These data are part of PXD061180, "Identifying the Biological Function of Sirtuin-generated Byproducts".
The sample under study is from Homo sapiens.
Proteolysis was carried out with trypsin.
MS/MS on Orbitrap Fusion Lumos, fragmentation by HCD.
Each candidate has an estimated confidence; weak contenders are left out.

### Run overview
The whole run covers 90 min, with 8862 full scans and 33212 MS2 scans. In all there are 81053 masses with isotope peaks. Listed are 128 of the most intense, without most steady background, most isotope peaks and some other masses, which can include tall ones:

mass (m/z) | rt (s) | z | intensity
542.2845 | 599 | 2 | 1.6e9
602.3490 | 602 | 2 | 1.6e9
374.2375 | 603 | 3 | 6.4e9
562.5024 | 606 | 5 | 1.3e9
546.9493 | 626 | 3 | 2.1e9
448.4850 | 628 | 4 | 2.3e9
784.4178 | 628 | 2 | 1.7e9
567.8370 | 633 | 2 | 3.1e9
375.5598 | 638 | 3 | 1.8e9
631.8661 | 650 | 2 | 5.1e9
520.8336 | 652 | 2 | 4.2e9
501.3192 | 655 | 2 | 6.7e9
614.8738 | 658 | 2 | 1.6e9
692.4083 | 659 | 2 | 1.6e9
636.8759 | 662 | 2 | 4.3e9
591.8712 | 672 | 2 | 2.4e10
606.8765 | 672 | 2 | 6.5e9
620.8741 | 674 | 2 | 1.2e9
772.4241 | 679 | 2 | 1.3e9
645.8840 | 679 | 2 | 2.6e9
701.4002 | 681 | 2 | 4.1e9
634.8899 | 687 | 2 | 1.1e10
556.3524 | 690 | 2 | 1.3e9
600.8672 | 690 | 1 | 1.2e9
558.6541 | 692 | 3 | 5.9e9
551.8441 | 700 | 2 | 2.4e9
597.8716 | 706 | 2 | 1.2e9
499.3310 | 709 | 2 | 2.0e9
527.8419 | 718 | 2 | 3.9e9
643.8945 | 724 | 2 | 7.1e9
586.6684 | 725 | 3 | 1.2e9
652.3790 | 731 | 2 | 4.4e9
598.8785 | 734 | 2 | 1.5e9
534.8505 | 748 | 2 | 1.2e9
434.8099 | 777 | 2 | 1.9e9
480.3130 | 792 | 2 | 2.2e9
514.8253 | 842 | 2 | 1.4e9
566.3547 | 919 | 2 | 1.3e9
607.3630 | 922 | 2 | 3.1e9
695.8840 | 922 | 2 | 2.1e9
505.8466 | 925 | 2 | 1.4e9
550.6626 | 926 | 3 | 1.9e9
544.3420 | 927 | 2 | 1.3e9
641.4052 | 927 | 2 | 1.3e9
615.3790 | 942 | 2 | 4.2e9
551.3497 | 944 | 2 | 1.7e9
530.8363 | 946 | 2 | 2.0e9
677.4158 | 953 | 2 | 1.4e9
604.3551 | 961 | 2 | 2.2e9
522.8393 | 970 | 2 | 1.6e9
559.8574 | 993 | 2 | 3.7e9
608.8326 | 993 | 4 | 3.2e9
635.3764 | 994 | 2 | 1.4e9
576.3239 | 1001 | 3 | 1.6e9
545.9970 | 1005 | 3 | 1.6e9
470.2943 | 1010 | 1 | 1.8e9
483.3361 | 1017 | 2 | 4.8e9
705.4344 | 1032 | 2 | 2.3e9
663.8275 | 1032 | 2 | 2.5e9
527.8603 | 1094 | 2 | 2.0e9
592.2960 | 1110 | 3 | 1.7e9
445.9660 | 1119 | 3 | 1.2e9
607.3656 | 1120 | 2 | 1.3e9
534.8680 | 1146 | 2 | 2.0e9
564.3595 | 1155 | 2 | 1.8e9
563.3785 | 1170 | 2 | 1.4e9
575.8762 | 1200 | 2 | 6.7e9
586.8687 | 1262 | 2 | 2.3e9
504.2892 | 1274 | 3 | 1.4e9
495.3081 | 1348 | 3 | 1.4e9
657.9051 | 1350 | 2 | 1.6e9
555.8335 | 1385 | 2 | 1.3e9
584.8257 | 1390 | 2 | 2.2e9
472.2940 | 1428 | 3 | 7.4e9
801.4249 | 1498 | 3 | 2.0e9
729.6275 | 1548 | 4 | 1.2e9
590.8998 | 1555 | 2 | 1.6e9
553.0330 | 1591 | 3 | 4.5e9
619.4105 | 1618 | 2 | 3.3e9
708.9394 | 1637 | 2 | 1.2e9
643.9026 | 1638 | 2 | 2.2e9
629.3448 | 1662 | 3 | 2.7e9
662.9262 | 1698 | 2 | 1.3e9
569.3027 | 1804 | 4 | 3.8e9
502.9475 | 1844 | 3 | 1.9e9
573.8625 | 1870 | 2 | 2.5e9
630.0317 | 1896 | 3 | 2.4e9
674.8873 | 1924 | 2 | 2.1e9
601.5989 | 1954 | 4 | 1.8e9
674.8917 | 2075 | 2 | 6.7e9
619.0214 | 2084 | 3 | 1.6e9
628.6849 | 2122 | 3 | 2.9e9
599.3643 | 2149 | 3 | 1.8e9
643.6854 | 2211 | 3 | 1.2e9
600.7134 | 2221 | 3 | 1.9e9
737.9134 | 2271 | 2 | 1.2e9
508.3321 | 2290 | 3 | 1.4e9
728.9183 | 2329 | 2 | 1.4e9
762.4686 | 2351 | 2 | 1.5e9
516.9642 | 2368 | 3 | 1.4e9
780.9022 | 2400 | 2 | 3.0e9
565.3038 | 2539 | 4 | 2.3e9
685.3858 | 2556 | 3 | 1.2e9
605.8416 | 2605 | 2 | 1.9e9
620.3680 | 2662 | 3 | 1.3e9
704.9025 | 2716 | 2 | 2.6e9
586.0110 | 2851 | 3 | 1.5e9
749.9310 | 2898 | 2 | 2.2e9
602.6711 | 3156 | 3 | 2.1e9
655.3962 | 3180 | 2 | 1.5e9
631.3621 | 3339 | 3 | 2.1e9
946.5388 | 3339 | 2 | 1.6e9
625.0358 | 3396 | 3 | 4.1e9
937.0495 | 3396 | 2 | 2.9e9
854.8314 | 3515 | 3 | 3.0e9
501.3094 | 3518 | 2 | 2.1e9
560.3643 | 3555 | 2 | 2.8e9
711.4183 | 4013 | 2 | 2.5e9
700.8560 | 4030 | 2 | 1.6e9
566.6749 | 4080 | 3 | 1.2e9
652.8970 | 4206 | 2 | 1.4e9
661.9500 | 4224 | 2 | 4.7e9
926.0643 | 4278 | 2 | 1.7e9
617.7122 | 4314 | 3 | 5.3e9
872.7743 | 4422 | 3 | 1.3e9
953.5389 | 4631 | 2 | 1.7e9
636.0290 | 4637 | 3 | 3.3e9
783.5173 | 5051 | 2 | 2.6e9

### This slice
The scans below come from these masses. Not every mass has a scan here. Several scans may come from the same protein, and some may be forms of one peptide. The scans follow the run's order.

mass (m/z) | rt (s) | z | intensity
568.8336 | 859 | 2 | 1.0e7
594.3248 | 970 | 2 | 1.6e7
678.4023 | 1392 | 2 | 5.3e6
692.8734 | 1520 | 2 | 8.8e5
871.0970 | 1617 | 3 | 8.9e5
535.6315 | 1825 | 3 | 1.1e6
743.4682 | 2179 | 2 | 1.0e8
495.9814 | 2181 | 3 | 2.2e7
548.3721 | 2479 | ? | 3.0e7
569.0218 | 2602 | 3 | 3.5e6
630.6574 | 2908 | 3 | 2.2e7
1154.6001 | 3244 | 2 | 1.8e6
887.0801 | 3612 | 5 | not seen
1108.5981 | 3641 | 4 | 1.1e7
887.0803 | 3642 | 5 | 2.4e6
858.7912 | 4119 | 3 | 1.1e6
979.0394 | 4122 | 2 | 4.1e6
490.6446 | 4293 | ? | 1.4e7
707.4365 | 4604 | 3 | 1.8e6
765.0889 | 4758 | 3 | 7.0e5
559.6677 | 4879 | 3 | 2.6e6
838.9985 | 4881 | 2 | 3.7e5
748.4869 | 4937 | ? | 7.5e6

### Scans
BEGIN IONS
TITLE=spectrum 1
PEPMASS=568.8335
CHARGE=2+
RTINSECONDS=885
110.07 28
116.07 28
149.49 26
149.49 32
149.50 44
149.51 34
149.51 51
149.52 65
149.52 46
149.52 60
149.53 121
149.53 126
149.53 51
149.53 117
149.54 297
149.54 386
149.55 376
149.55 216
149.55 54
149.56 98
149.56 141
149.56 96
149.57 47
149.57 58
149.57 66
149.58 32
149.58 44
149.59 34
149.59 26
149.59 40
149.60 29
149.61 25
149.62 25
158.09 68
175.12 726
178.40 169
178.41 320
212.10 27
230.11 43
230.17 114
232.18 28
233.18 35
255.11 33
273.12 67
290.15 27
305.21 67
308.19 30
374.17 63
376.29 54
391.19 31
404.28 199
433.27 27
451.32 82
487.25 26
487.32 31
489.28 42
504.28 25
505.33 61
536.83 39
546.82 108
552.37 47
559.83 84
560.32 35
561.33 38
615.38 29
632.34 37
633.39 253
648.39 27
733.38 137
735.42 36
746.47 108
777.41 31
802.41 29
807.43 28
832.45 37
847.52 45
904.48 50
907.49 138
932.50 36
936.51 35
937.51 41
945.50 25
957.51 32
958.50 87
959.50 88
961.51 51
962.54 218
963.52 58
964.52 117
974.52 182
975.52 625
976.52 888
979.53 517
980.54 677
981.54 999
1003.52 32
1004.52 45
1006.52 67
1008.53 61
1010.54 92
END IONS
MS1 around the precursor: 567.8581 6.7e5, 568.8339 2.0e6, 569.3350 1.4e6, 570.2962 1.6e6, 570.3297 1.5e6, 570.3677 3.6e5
What each peak is:
* 175.12 = y1
* 290.15 = y2
* 391.19 = y3
* 504.28 = y4
* 632.34 = y5
* 733.38 = y6
* 404.28 = b1
* 505.33 = b2
* 633.39 = b3
* 746.47 = b4
* 847.52 = b5
* 962.54 = b6
* 158.09 = y1-NH3
* 273.12 = y2-NH3
* 374.17 = y3-NH3
* 487.25 = y4-NH3
* 487.32 = b2-H2O
* 615.38 = b3-H2O
* 376.29 = a1
* 559.83 = prec-H2O++
* 560.32 = prec-NH3++
* 305.21 = whole tag
Proposed sequence: (tmtpro)-VTQLTDR
Confidence: confident
Other contenders: none in contention
From: Desmoplakin (DSP, P15924)

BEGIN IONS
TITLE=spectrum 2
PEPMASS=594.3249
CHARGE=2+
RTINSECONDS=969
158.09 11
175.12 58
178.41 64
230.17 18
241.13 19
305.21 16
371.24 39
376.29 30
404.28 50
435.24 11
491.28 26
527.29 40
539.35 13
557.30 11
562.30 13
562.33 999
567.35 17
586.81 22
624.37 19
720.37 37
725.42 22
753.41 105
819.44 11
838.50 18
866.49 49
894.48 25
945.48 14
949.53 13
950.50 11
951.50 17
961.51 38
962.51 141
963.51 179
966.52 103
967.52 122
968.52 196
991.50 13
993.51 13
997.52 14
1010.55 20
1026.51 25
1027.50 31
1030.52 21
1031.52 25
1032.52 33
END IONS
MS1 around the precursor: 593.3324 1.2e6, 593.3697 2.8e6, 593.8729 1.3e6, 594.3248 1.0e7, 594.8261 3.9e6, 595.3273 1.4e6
What each peak is:
* 175.12 = y1
* 435.24 = y3
* 404.28 = b1
* 567.35 = b2
* 624.37 = b3
* 753.41 = b4
* 866.49 = b5
* 158.09 = y1-NH3
* 371.24 = y3-CH4SO
* 557.30 = y5-CH4SO
* 720.37 = y6-CH4SO
* 949.53 = b6-CH4SO
* 376.29 = a1
* 539.35 = a2
* 725.42 = a4
* 838.50 = a5
* 562.33 = prec-CH4SO++
* 305.21 = whole tag
Proposed sequence: (tmtpro)-VYGELM(ox)R
Confidence: probable
Other contenders: none in contention
From: Formin-binding protein 1-like (FNBP1L, Q5T0N5)

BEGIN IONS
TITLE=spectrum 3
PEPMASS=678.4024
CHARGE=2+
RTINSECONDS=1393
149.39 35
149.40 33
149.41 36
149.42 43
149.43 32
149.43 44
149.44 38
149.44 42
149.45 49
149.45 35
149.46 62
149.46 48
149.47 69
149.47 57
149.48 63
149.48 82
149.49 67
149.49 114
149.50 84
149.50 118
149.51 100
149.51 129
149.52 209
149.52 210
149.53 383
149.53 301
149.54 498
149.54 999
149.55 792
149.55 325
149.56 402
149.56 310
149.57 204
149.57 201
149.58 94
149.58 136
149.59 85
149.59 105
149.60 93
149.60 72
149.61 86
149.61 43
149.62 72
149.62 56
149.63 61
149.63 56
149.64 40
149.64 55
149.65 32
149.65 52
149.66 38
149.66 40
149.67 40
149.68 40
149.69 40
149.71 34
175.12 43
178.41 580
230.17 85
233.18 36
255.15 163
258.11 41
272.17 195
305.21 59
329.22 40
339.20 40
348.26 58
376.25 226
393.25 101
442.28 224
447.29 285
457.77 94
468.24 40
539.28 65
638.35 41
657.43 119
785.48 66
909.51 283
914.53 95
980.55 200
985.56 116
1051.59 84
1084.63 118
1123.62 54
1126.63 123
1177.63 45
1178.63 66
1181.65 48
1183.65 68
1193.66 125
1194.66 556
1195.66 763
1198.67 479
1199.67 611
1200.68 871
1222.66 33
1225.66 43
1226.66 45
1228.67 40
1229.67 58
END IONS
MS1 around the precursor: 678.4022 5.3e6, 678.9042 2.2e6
What each peak is:
* 175.12 = y1
* 272.17 = y2
* 442.28 = y4
* 909.51 = y8
* 980.55 = y9
* 376.25 = b1
* 447.29 = b2
* 657.43 = b4
* 785.48 = b5
* 914.53 = b6
* 985.56 = b7
* 1084.63 = b8
* 255.15 = y2-NH3
* 348.26 = a1
* 305.21 = whole tag
Proposed sequence: (tmtpro)-AAPLQEAVPR
Confidence: probable
Other contenders: none in contention
From: Rho GTPase-activating protein 8 (ARHGAP8, P85298)

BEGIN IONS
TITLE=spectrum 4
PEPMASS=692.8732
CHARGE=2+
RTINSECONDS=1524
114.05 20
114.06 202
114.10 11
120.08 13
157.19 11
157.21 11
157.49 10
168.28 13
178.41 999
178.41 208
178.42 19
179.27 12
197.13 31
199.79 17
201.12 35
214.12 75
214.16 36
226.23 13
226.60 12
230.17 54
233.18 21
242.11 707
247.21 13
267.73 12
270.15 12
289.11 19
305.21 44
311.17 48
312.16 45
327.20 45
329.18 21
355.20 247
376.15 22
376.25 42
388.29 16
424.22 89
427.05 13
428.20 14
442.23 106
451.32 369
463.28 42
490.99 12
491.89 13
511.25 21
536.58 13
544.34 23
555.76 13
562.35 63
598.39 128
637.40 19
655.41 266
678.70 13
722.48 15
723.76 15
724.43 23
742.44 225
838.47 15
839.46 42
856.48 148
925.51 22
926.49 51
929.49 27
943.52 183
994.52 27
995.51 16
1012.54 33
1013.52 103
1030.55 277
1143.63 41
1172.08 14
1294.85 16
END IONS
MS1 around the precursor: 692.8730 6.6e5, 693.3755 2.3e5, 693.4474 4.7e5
What each peak is:
* 451.32 = y1
* 598.39 = y2
* 655.41 = y3
* 742.44 = y4
* 856.48 = y5
* 943.52 = y6
* 1030.55 = y7
* 1143.63 = y8
* 114.06 = b1
* 242.11 = b2
* 355.20 = b3
* 442.23 = b4
* 637.40 = y3-H2O
* 724.43 = y4-H2O
* 838.47 = y5-H2O
* 839.46 = y5-NH3
* 925.51 = y6-H2O
* 926.49 = y6-NH3
* 1012.54 = y7-H2O
* 1013.52 = y7-NH3
* 424.22 = b4-H2O
* 511.25 = b5-H2O
* 214.12 = a2
* 327.20 = a3
* 201.12 = int IS
* 289.11 = int SSN
* 311.17 = int QIS-H2O
* 329.18 = int QIS
* 376.15 = int SSNS
* 120.08 = Imm-F
* 305.21 = whole tag
Proposed sequence: (ac)-AQISSNSGFK(tmtpro)
Confidence: confident
Other contenders: none in contention
From: Phosphatidylinositol 4-phosphate 3-kinase C2 domain-containing subunit alpha (PIK3C2A, O00443)

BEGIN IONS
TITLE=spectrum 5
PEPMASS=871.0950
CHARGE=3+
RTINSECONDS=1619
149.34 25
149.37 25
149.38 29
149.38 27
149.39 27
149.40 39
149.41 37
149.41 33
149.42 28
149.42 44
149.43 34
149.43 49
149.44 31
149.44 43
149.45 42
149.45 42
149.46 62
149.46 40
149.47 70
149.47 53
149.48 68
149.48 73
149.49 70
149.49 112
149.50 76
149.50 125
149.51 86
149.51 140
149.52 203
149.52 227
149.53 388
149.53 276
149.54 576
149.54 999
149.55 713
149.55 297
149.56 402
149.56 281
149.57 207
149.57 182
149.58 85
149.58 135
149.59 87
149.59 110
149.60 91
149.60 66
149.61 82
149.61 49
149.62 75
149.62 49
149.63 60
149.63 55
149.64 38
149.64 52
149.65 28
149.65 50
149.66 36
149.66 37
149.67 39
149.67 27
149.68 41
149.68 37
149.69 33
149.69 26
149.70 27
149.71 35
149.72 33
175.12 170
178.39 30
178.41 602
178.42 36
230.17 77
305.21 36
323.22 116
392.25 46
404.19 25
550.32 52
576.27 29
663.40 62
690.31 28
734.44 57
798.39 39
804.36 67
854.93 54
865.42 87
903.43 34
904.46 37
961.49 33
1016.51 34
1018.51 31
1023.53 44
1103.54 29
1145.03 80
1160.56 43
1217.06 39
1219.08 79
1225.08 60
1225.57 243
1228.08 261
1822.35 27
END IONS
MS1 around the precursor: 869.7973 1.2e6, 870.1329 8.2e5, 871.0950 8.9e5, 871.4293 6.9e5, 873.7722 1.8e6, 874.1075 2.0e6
What each peak is: nothing assigned
Proposed sequence: unassigned

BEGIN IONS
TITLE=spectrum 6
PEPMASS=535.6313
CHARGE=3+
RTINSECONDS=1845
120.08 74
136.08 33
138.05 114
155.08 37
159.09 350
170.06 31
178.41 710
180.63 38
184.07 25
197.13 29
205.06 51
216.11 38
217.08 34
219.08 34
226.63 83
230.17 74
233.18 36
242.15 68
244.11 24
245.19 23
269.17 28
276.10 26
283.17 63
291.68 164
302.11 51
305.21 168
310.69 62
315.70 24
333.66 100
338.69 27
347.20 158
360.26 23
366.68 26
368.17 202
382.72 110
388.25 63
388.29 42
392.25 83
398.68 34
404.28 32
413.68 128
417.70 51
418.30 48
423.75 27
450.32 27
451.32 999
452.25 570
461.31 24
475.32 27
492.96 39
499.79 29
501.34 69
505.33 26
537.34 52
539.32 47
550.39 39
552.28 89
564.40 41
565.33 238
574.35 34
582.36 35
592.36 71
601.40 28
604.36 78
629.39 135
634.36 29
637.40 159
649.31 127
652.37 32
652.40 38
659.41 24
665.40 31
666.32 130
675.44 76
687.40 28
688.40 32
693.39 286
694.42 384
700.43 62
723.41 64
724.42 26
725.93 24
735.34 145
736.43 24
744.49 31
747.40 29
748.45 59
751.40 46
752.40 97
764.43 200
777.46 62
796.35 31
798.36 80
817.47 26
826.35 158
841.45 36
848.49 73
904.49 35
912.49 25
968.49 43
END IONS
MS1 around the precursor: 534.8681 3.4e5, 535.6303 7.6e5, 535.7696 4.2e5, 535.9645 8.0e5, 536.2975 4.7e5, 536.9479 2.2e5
What each peak is:
* 451.32 = y1
* 637.40 = y2
* 694.42 = y3
* 841.45 = y4
* 912.49 = y5
* 452.25 = b1
* 565.33 = b2
* 693.39 = b3
* 764.43 = b4
* 968.49 = b6
* 310.69 = y2-NH3++
* 777.46 = y4-CH4SO
* 848.49 = y5-CH4SO
* 501.34 = b2-CH4SO
* 629.39 = b3-CH4SO
* 700.43 = b4-CH4SO
* 747.40 = b4-NH3
* 904.49 = b6-CH4SO
* 537.34 = a2
* 665.40 = a3
* 736.43 = a4
* 276.10 = int AM(ox)G
* 159.09 = Imm-W
* 305.21 = whole tag
Proposed sequence: (tmtpro)-M(ox)LQAM(ox)GWK(tmtpro)
Confidence: confident
Other contenders: none in contention
From: RNA-binding protein 10 (RBM10, P98175)

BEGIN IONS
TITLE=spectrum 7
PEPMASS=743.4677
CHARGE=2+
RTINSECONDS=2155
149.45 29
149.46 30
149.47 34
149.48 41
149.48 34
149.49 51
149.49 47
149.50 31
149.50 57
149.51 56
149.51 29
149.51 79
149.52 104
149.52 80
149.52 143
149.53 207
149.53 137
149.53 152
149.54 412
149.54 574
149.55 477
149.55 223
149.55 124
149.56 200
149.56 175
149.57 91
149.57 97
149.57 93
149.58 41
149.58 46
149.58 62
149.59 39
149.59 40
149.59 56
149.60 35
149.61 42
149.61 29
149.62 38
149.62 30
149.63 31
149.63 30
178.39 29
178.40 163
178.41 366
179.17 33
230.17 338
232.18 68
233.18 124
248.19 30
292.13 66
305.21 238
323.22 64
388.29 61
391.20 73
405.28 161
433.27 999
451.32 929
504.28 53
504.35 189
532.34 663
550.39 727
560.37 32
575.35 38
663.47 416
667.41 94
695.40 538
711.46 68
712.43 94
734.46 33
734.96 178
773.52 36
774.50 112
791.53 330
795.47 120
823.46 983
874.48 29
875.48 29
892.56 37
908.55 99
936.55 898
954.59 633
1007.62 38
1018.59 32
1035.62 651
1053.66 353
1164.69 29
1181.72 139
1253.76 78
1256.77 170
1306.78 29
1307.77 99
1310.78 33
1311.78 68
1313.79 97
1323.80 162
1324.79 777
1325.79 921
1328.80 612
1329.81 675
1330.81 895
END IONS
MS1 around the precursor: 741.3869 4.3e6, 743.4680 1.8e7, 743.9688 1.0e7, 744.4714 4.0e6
What each peak is:
* 451.32 = y1
* 550.39 = y2
* 663.47 = y3
* 791.53 = y4
* 954.59 = y5
* 1053.66 = y6
* 433.27 = b1
* 532.34 = b2
* 695.40 = b3
* 823.46 = b4
* 936.55 = b5
* 1035.62 = b6
* 773.52 = y4-H2O
* 774.50 = y4-NH3
* 1018.59 = b6-NH3
* 405.28 = a1
* 504.35 = a2
* 667.41 = a3
* 795.47 = a4
* 908.55 = a5
* 1007.62 = a6
* 734.46 = prec-H2O++
* 734.96 = prec-NH3++
* 292.13 = int YQ
* 391.20 = int VYQ
* 504.28 = int VYQI
* 305.21 = whole tag
Proposed sequence: (tmtpro)-QVYQIVK(tmtpro)
Confidence: confident
Other contenders: none in contention
From: N-acetylneuraminate-9-phosphate synthase (NANS, Q9NR45)

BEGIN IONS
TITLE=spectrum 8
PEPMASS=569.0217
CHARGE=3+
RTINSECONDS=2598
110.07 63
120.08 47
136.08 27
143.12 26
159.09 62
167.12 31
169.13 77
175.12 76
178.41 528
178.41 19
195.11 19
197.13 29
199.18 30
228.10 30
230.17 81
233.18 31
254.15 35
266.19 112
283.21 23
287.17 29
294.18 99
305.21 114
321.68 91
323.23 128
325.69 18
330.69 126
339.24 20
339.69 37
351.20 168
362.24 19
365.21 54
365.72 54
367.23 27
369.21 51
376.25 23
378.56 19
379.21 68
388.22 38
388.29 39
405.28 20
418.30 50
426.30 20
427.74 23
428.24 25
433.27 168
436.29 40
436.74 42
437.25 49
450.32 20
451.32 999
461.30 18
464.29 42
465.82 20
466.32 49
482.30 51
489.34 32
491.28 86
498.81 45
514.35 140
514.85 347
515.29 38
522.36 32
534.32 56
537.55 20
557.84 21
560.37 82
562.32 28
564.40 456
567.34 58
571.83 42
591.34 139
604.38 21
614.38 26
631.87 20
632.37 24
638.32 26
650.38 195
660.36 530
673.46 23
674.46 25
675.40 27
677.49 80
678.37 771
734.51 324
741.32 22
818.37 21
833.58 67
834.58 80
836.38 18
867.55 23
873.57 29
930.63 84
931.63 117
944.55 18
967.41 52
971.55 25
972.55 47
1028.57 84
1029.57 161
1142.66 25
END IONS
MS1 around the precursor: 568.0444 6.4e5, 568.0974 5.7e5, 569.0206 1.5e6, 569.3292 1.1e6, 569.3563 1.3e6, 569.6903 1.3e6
What each peak is:
* 451.32 = y1
* 564.40 = y2
* 677.49 = y3
* 734.51 = y4
* 833.58 = y5
* 930.63 = y6
* 465.82 = y6++
* 514.35 = y7++
* 433.27 = b1
* 534.32 = b2
* 591.34 = b3
* 678.37 = b4
* 971.55 = b7
* 1028.57 = b8
* 660.36 = b4-H2O
* 405.28 = a1
* 650.38 = a4
* 167.12 = int PP-CO
* 169.13 = int PV-CO
* 195.11 = int PP
* 197.13 = int PV
* 254.15 = int PVG
* 294.18 = int PPV
* 351.20 = int PPVG
* 367.23 = int PVGL
* 464.29 = int PPVGL
* 305.21 = whole tag
Proposed sequence: (tmtpro)-QTGSPPVGLIK(tmtpro)
Confidence: confident
Other contenders: none in contention
From: Ataxin-2-like protein (ATXN2L, Q8WWM7)

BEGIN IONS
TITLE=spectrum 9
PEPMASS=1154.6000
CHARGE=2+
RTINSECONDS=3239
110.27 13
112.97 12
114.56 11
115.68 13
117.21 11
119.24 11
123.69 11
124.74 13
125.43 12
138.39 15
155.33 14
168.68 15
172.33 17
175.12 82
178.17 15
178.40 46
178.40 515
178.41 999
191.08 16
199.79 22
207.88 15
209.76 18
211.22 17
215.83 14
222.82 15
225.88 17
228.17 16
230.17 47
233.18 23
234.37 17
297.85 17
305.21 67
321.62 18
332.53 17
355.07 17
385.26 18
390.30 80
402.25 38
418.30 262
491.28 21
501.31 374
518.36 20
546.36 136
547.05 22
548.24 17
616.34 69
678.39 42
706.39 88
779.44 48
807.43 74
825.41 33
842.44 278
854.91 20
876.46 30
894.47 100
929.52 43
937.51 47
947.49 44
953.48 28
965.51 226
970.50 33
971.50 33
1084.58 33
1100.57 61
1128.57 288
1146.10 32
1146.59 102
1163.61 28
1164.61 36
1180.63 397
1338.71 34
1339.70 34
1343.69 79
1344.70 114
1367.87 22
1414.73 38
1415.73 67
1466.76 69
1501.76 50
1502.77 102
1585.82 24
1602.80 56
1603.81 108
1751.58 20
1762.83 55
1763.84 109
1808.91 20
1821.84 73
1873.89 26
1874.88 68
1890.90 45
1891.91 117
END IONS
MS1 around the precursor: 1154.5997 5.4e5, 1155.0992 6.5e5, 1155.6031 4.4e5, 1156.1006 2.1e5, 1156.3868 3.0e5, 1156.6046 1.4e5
What each peak is:
* 175.12 = y1
* 402.25 = y3
* 501.31 = y4
* 616.34 = y5
* 842.44 = y7
* 970.50 = y8
* 1180.63 = y10
* 1343.69 = y11
* 1414.73 = y12
* 1501.76 = y13
* 1602.80 = y14
* 1762.83 = y15
* 1890.90 = y16
* 418.30 = b1
* 546.36 = b2
* 706.39 = b3
* 807.43 = b4
* 894.47 = b5
* 965.51 = b6
* 1128.57 = b7
* 1338.71 = b9
* 1466.76 = b10
* 825.41 = y7-NH3
* 1163.61 = y10-NH3
* 1873.89 = y16-NH3
* 876.46 = b5-H2O
* 947.49 = b6-H2O
* 390.30 = a1
* 518.36 = a2
* 678.39 = a3
* 779.44 = a4
* 937.51 = a6
* 1100.57 = a7
* 1146.10 = prec-NH3++
* 305.21 = whole tag
* 971.50 = y8 iso1
* 1164.61 = y10-NH3 iso1
* 1339.70 = b9 iso1
* 1344.70 = y11 iso1
* 1603.81 = y14 iso1
* 1763.84 = y15 iso1
Proposed sequence: (tmtpro)-LQC(cam)TSAYPLQPEDVNLR
Confidence: confident
Other contenders: none in contention
From: N-acetylneuraminate-9-phosphate synthase (NANS, Q9NR45)

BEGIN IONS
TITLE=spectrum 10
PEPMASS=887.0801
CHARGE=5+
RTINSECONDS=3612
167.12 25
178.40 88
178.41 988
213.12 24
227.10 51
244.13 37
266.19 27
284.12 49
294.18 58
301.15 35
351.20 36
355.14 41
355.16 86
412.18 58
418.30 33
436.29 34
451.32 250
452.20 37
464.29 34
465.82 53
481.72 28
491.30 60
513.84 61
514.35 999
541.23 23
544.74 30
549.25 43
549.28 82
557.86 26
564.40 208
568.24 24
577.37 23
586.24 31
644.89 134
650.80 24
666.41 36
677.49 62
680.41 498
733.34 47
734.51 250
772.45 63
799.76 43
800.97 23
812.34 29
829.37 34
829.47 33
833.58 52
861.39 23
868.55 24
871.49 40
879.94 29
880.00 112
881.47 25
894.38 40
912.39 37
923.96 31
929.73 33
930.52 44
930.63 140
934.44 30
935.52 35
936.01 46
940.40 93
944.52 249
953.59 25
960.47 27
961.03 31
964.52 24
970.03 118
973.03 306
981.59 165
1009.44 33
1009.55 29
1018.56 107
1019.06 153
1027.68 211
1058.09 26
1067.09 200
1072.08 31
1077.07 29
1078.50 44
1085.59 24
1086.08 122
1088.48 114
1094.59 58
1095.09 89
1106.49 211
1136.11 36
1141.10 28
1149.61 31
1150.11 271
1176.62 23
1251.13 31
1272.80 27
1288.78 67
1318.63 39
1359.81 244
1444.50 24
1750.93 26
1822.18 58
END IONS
Against scan 8, the neutral mass is about 2726.32 Da heavier. The peaks in common include scan 8's y1, y2, y3, y4, y5, y6, y6++ and y7++.
What each peak is:
* 451.32 = y1
* 564.40 = y2
* 677.49 = y3
* 734.51 = y4
* 833.58 = y5
* 930.63 = y6
* 465.82 = y6++
* 1027.68 = y7
* 514.35 = y7++
* 557.86 = y8++
* 970.03 = y16++
* 1018.56 = y17++
* 1067.09 = y18++
* 549.28 = b2
* 981.59 = b3
* 491.30 = b3++
* 1288.78 = b6
* 644.89 = b6++
* 1359.81 = b7
* 680.41 = b7++
* 772.45 = b9++
* 800.97 = b10++
* 829.47 = b11++
* 880.00 = b12++
* 944.52 = b13++
* 973.03 = b14++
* 1086.08 = b16++
* 1150.11 = b17++
* 577.37 = y9-H2O++
* 961.03 = y16-H2O++
* 1009.55 = y17-H2O++
* 1058.09 = y18-H2O++
* 871.49 = b12-NH3++
* 935.52 = b13-H2O++
* 964.52 = b14-NH3++
* 1077.07 = b16-H2O++
* 1141.10 = b17-H2O++
* 953.59 = a3
* 227.10 = int PE
* 284.12 = int EGP
* 294.18 = int PPV
* 351.20 = int PPVG
* 355.14 = int PPC(cam)
* 355.16 = int PEQ
* 412.18 = int GPEQ
* 452.20 = int PPPC(cam)
* 464.29 = int PPVGL
* 549.25 = int PPPPC(cam)
* 936.01 = b13-H2O++ iso1
* 1019.06 = y17++ iso1
Proposed sequence: (tmtpro)-EDK(tmtpro)PPLAPSGGTEGPEQPPPPC(cam)PSQTGSPPVGLIK(tmtpro)
Confidence: confident
Other contenders: none in contention
From: Ataxin-2-like protein (ATXN2L, Q8WWM7)

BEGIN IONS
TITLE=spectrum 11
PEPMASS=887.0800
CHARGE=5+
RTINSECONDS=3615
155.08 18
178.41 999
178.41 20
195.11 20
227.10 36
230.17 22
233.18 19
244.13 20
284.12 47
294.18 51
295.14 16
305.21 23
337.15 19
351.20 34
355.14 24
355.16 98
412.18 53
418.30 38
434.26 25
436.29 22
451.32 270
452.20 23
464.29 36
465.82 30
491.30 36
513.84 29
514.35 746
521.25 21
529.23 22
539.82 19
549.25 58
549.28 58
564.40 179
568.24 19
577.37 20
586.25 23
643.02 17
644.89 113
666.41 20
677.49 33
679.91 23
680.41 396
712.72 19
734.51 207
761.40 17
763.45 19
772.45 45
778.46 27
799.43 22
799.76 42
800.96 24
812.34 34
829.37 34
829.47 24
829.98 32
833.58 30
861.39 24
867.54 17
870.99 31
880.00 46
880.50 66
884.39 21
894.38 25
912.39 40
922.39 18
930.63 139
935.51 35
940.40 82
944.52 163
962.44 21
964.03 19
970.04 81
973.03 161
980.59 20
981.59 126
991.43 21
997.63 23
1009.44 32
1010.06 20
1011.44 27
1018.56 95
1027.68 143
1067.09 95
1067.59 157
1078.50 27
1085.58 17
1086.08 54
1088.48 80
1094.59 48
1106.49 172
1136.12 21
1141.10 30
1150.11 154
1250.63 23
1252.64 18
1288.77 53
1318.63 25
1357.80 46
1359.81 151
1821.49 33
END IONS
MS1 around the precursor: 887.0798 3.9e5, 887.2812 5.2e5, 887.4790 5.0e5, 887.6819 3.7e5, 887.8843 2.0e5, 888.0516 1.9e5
The same precursor as scan 10 and at about the same time. Shared peaks include scan 10's y5, y6, y6++, y7, y7++, y16++, y17++ and y18++.
What each peak is:
* 451.32 = y1
* 564.40 = y2
* 677.49 = y3
* 734.51 = y4
* 833.58 = y5
* 930.63 = y6
* 465.82 = y6++
* 1027.68 = y7
* 514.35 = y7++
* 970.04 = y16++
* 1018.56 = y17++
* 1067.09 = y18++
* 434.26 = b1
* 549.28 = b2
* 981.59 = b3
* 491.30 = b3++
* 539.82 = b4++
* 1288.77 = b6
* 644.89 = b6++
* 1359.81 = b7
* 680.41 = b7++
* 772.45 = b9++
* 800.96 = b10++
* 829.47 = b11++
* 880.00 = b12++
* 944.52 = b13++
* 973.03 = b14++
* 1086.08 = b16++
* 1150.11 = b17++
* 577.37 = y9-H2O++
* 763.45 = b9-H2O++
* 870.99 = b12-H2O++
* 935.51 = b13-H2O++
* 964.03 = b14-H2O++
* 1141.10 = b17-H2O++
* 155.08 = int GP
* 195.11 = int PP
* 227.10 = int PE
* 284.12 = int EGP
* 294.18 = int PPV
* 337.15 = int PEQ-H2O
* 351.20 = int PPVG
* 355.14 = int PPC(cam)
* 355.16 = int PEQ
* 412.18 = int GPEQ
* 452.20 = int PPPC(cam)
* 464.29 = int PPVGL
* 529.23 = int PSGGTE
* 549.25 = int PPPPC(cam)
* 305.21 = whole tag
* 829.98 = b11++ iso1
* 880.50 = b12++ iso1
* 1067.59 = y18++ iso1
Proposed sequence: (tmtpro)-EDK(tmtpro)PPLAPSGGTEGPEQPPPPC(cam)PSQTGSPPVGLIK(tmtpro)
Confidence: confident
Other contenders: none in contention
From: Ataxin-2-like protein (ATXN2L, Q8WWM7)

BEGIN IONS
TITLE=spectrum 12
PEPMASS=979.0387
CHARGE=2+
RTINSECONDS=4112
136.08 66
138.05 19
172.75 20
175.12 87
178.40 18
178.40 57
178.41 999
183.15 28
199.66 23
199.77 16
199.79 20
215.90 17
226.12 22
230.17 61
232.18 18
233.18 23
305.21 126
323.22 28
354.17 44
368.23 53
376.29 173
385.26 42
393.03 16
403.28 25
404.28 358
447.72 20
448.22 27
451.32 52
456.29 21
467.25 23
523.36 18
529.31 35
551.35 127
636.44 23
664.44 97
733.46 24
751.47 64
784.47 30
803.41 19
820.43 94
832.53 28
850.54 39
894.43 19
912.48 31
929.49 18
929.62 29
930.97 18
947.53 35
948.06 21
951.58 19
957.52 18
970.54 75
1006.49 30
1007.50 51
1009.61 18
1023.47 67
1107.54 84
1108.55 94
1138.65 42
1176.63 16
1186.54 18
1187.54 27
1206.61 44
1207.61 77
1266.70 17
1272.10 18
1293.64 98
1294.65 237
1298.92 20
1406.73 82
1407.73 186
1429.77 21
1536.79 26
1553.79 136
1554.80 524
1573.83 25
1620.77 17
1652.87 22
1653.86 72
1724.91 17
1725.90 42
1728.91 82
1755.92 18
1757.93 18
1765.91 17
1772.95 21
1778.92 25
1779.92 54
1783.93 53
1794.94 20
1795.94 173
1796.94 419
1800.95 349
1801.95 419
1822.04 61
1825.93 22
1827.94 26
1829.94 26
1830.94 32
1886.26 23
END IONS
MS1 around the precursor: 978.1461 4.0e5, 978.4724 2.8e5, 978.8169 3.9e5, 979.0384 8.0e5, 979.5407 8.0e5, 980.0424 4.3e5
What each peak is:
* 175.12 = y1
* 385.26 = y3
* 529.31 = y5
* 820.43 = y7
* 1006.49 = y9
* 1107.54 = y10
* 1206.61 = y11
* 1293.64 = y12
* 1406.73 = y13
* 1553.79 = y14
* 404.28 = b1
* 551.35 = b2
* 664.44 = b3
* 751.47 = b4
* 850.54 = b5
* 951.58 = b6
* 368.23 = y3-NH3
* 803.41 = y7-NH3
* 733.46 = b4-H2O
* 832.53 = b5-H2O
* 1554.80 = b12-H2O
* 376.29 = a1
* 523.36 = a2
* 636.44 = a3
* 136.08 = Imm-Y
* 305.21 = whole tag
* 1108.55 = y10 iso1
Proposed sequence: (tmtpro)-VFLSVTGEQYGSPIR
Confidence: confident
Other contenders: none in contention
From: Stromal cell-derived factor 2-like protein 1 (SDF2L1, Q9HCN8)

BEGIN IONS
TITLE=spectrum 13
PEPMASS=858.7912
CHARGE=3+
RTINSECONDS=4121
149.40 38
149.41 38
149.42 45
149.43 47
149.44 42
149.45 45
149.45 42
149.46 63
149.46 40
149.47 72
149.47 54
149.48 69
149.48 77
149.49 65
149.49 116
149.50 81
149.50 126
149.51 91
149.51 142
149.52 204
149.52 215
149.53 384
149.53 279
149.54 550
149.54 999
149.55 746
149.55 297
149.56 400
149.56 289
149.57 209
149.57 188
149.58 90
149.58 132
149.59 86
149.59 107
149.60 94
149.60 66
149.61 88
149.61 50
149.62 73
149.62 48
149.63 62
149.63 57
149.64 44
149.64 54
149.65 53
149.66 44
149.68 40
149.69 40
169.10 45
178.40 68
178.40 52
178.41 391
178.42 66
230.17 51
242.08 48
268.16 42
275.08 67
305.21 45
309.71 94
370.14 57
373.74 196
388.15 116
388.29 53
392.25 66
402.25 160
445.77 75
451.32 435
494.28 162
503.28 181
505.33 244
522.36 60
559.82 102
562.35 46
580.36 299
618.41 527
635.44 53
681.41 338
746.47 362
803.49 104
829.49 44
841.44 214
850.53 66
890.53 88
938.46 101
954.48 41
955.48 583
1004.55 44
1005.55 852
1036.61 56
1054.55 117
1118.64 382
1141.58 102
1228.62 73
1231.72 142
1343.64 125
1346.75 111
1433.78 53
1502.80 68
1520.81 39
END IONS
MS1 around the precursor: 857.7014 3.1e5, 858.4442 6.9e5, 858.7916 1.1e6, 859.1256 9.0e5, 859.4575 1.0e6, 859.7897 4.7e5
What each peak is:
* 451.32 = y1
* 580.36 = y2
* 681.41 = y3
* 841.44 = y4
* 955.48 = y5
* 1054.55 = y6
* 1141.58 = y7
* 1228.62 = y8
* 1343.64 = y9
* 392.25 = b1
* 505.33 = b2
* 618.41 = b3
* 746.47 = b4
* 803.49 = b5
* 890.53 = b6
* 1005.55 = b7
* 1118.64 = b8
* 1231.72 = b9
* 1346.75 = b10
* 1433.78 = b11
* 1520.81 = b12
* 562.35 = y2-H2O
* 938.46 = y5-NH3
* 1502.80 = b12-H2O
* 388.15 = int QGSD
* 305.21 = whole tag
Proposed sequence: (tmtpro)-SLLQGSDLLDSSVNC(cam)TEK(tmtpro)
Confidence: confident
Other contenders: none in contention
From: CASP8-associated protein 2 (CASP8AP2, Q9UKL3)

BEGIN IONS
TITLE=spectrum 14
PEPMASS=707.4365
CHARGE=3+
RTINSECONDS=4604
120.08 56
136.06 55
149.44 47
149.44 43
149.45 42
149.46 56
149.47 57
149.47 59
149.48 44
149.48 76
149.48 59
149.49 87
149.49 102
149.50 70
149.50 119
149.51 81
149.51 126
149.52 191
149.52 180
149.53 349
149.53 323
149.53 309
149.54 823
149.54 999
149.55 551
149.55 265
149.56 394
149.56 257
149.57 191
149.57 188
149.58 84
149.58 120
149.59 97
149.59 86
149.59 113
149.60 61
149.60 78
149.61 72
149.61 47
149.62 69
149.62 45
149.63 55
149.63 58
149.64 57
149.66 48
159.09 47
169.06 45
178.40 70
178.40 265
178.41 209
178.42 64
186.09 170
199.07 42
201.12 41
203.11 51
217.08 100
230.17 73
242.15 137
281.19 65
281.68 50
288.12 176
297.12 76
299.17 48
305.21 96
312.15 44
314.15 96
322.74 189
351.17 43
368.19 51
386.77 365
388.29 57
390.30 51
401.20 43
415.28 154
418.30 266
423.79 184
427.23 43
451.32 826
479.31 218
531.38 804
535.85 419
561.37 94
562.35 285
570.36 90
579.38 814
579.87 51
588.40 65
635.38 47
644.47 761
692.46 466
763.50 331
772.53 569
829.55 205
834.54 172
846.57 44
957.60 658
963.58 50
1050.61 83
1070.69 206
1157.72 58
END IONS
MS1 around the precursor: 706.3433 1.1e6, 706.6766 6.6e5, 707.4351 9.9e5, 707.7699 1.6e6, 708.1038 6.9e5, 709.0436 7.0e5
What each peak is:
* 451.32 = y1
* 579.38 = y2
* 692.46 = y3
* 763.50 = y4
* 834.54 = y5
* 963.58 = y6
* 1050.61 = y7
* 418.30 = b1
* 531.38 = b2
* 644.47 = b3
* 772.53 = b4
* 829.55 = b5
* 957.60 = b6
* 1070.69 = b7
* 1157.72 = b8
* 561.37 = y2-H2O
* 562.35 = y2-NH3
* 281.68 = y2-NH3++
* 390.30 = a1
* 288.12 = int SEA
* 299.17 = int LQG
* 314.15 = int QGQ
* 401.20 = int LSEA
* 427.23 = int LQGQ
* 305.21 = whole tag
Proposed sequence: (tmtpro)-LILQGQLSEAALQK(tmtpro)
Confidence: confident
Other contenders: none in contention
From: Ganglioside-induced differentiation-associated protein 2 (GDAP2, Q9NXN4)

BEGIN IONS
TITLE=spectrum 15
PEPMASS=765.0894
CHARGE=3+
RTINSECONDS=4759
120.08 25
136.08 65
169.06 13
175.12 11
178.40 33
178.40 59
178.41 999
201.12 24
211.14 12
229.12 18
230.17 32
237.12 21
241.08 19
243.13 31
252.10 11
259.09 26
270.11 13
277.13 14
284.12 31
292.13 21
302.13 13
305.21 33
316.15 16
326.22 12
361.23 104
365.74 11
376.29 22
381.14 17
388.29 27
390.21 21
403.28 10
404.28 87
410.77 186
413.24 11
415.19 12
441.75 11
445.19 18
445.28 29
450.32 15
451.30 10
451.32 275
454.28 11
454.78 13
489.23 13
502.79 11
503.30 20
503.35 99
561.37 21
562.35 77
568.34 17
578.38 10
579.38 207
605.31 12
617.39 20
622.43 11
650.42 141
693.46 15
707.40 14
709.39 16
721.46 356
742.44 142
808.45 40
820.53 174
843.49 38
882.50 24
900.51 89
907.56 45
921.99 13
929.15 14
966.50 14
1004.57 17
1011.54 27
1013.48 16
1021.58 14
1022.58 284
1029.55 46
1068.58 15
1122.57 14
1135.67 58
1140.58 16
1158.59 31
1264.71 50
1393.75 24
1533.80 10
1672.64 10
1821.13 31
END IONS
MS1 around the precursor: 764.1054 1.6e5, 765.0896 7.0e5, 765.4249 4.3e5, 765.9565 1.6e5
What each peak is:
* 451.32 = y1
* 579.38 = y2
* 742.44 = y3
* 843.49 = y4
* 900.51 = y5
* 1029.55 = y6
* 1158.59 = y7
* 404.28 = b1
* 503.35 = b2
* 650.42 = b3
* 721.46 = b4
* 820.53 = b5
* 907.56 = b6
* 1022.58 = b7
* 1135.67 = b8
* 1264.71 = b9
* 1393.75 = b10
* 561.37 = y2-H2O
* 562.35 = y2-NH3
* 413.24 = y4-H2O++
* 882.50 = y5-H2O
* 441.75 = y5-H2O++
* 1011.54 = y6-H2O
* 1140.58 = y7-H2O
* 1004.57 = b7-H2O
* 1533.80 = b12-H2O
* 376.29 = a1
* 622.43 = a3
* 693.46 = a4
* 201.12 = int DL-CO
* 229.12 = int DL
* 241.08 = int EE-H2O
* 243.13 = int LE
* 259.09 = int EE
* 284.12 = int VSD-H2O
* 292.13 = int YQ
* 302.13 = int VSD
* 316.15 = int SDL
* 445.19 = int SDLE
* 120.08 = Imm-F
* 136.08 = Imm-Y
* 305.21 = whole tag
Proposed sequence: (tmtpro)-VVFAVSDLEEGTYQK(tmtpro)
Confidence: confident
Other contenders: none in contention
From: Ganglioside-induced differentiation-associated protein 2 (GDAP2, Q9NXN4)

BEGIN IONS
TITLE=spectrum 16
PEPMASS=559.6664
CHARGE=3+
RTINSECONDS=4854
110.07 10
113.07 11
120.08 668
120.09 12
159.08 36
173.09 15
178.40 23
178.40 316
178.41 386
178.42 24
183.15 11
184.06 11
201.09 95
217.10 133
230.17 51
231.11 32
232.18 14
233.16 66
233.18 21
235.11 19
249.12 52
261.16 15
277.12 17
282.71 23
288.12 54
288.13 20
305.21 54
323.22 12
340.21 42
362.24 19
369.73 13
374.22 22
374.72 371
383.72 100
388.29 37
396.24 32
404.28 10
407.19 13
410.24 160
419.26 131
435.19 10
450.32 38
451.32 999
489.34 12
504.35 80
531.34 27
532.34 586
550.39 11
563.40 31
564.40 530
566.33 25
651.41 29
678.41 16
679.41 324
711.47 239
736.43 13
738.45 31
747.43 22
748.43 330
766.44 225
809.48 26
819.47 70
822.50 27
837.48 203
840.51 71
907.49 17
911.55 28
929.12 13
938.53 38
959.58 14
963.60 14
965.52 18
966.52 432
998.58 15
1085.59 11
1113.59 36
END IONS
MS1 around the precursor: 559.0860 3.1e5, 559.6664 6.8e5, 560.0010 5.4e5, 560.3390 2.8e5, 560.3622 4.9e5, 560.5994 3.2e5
What each peak is:
* 451.32 = y1
* 564.40 = y2
* 282.71 = y2++
* 711.47 = y3
* 840.51 = y4
* 911.55 = y5
* 998.58 = y6
* 362.24 = b1
* 419.26 = b2
* 532.34 = b3
* 679.41 = b4
* 766.44 = b5
* 837.48 = b6
* 966.52 = b7
* 1113.59 = b8
* 822.50 = y4-H2O
* 748.43 = b5-H2O
* 819.47 = b6-H2O
* 504.35 = a3
* 651.41 = a4
* 738.45 = a5
* 809.48 = a6
* 938.53 = a7
* 1085.59 = a8
* 159.08 = int SA
* 173.09 = int AE-CO
* 201.09 = int AE
* 217.10 = int FS-H2O
* 233.16 = int IF-CO
* 235.11 = int FS
* 249.12 = int EF-CO
* 261.16 = int IF
* 277.12 = int EF
* 288.12 = int SAE
* 435.19 = int FSAE
* 120.08 = Imm-F
* 305.21 = whole tag
Proposed sequence: (tmtpro)-GGIFSAEFLK(tmtpro)
Confidence: confident
Other contenders: none in contention
From: BCL2/adenovirus E1B 19 kDa protein-interacting protein 3-like (BNIP3L, O60238) (or a close relative)

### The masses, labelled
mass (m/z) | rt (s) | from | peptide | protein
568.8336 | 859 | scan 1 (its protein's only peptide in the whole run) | (tmtpro)-VTQLTDR | DSP (rests on one peptide)
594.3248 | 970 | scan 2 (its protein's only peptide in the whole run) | (tmtpro)-VYGELM(ox)R | FNBP1L (rests on one peptide)
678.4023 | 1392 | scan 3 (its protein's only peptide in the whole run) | (tmtpro)-AAPLQEAVPR | ARHGAP8 (rests on one peptide)
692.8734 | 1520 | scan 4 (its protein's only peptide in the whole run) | (ac)-AQISSNSGFK(tmtpro) | PIK3C2A (rests on one peptide)
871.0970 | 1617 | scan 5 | unassigned | -
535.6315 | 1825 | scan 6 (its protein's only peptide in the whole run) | (tmtpro)-M(ox)LQAM(ox)GWK(tmtpro) | RBM10 (rests on one peptide)
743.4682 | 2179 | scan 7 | (tmtpro)-QVYQIVK(tmtpro) | NANS
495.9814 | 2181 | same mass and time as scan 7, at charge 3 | (tmtpro)-QVYQIVK(tmtpro) | NANS
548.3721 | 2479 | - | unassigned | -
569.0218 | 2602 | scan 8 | (tmtpro)-QTGSPPVGLIK(tmtpro) | ATXN2L
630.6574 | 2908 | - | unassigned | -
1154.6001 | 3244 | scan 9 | (tmtpro)-LQC(cam)TSAYPLQPEDVNLR | NANS
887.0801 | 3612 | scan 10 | (tmtpro)-EDK(tmtpro)PPLAPSGGTEGPEQPPPPC(cam)PSQTGSPPVGLIK(tmtpro) | ATXN2L
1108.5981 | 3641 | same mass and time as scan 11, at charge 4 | (tmtpro)-EDK(tmtpro)PPLAPSGGTEGPEQPPPPC(cam)PSQTGSPPVGLIK(tmtpro) | ATXN2L
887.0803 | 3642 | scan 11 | (tmtpro)-EDK(tmtpro)PPLAPSGGTEGPEQPPPPC(cam)PSQTGSPPVGLIK(tmtpro) | ATXN2L
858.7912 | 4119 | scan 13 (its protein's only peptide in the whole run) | (tmtpro)-SLLQGSDLLDSSVNC(cam)TEK(tmtpro) | CASP8AP2 (rests on one peptide)
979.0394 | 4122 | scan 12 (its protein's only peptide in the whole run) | (tmtpro)-VFLSVTGEQYGSPIR | SDF2L1 (rests on one peptide)
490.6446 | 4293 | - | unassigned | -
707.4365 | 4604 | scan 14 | (tmtpro)-LILQGQLSEAALQK(tmtpro) | GDAP2
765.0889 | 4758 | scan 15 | (tmtpro)-VVFAVSDLEEGTYQK(tmtpro) | GDAP2
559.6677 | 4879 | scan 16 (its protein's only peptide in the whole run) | (tmtpro)-GGIFSAEFLK(tmtpro) | BNIP3L (or a close relative) (rests on one peptide)
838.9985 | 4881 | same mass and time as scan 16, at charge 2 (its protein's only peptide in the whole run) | (tmtpro)-GGIFSAEFLK(tmtpro) | BNIP3L (or a close relative) (rests on one peptide)
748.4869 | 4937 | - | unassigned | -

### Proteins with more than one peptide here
- Scans 7 and 9: 2 peptides of N-acetylneuraminate-9-phosphate synthase (NANS, Q9NR45). These scans cover residues 167-173 and 182-198 of its 359 residues.
- Scans 8, 10 and 11: 2 peptides of Ataxin-2-like protein (ATXN2L, Q8WWM7). These scans cover residues 607-641 of its 1075 residues.
- Scans 14 and 15: 2 peptides of Ganglioside-induced differentiation-associated protein 2 (GDAP2, Q9NXN4). These scans cover residues 203-217 and 300-313 of its 497 residues.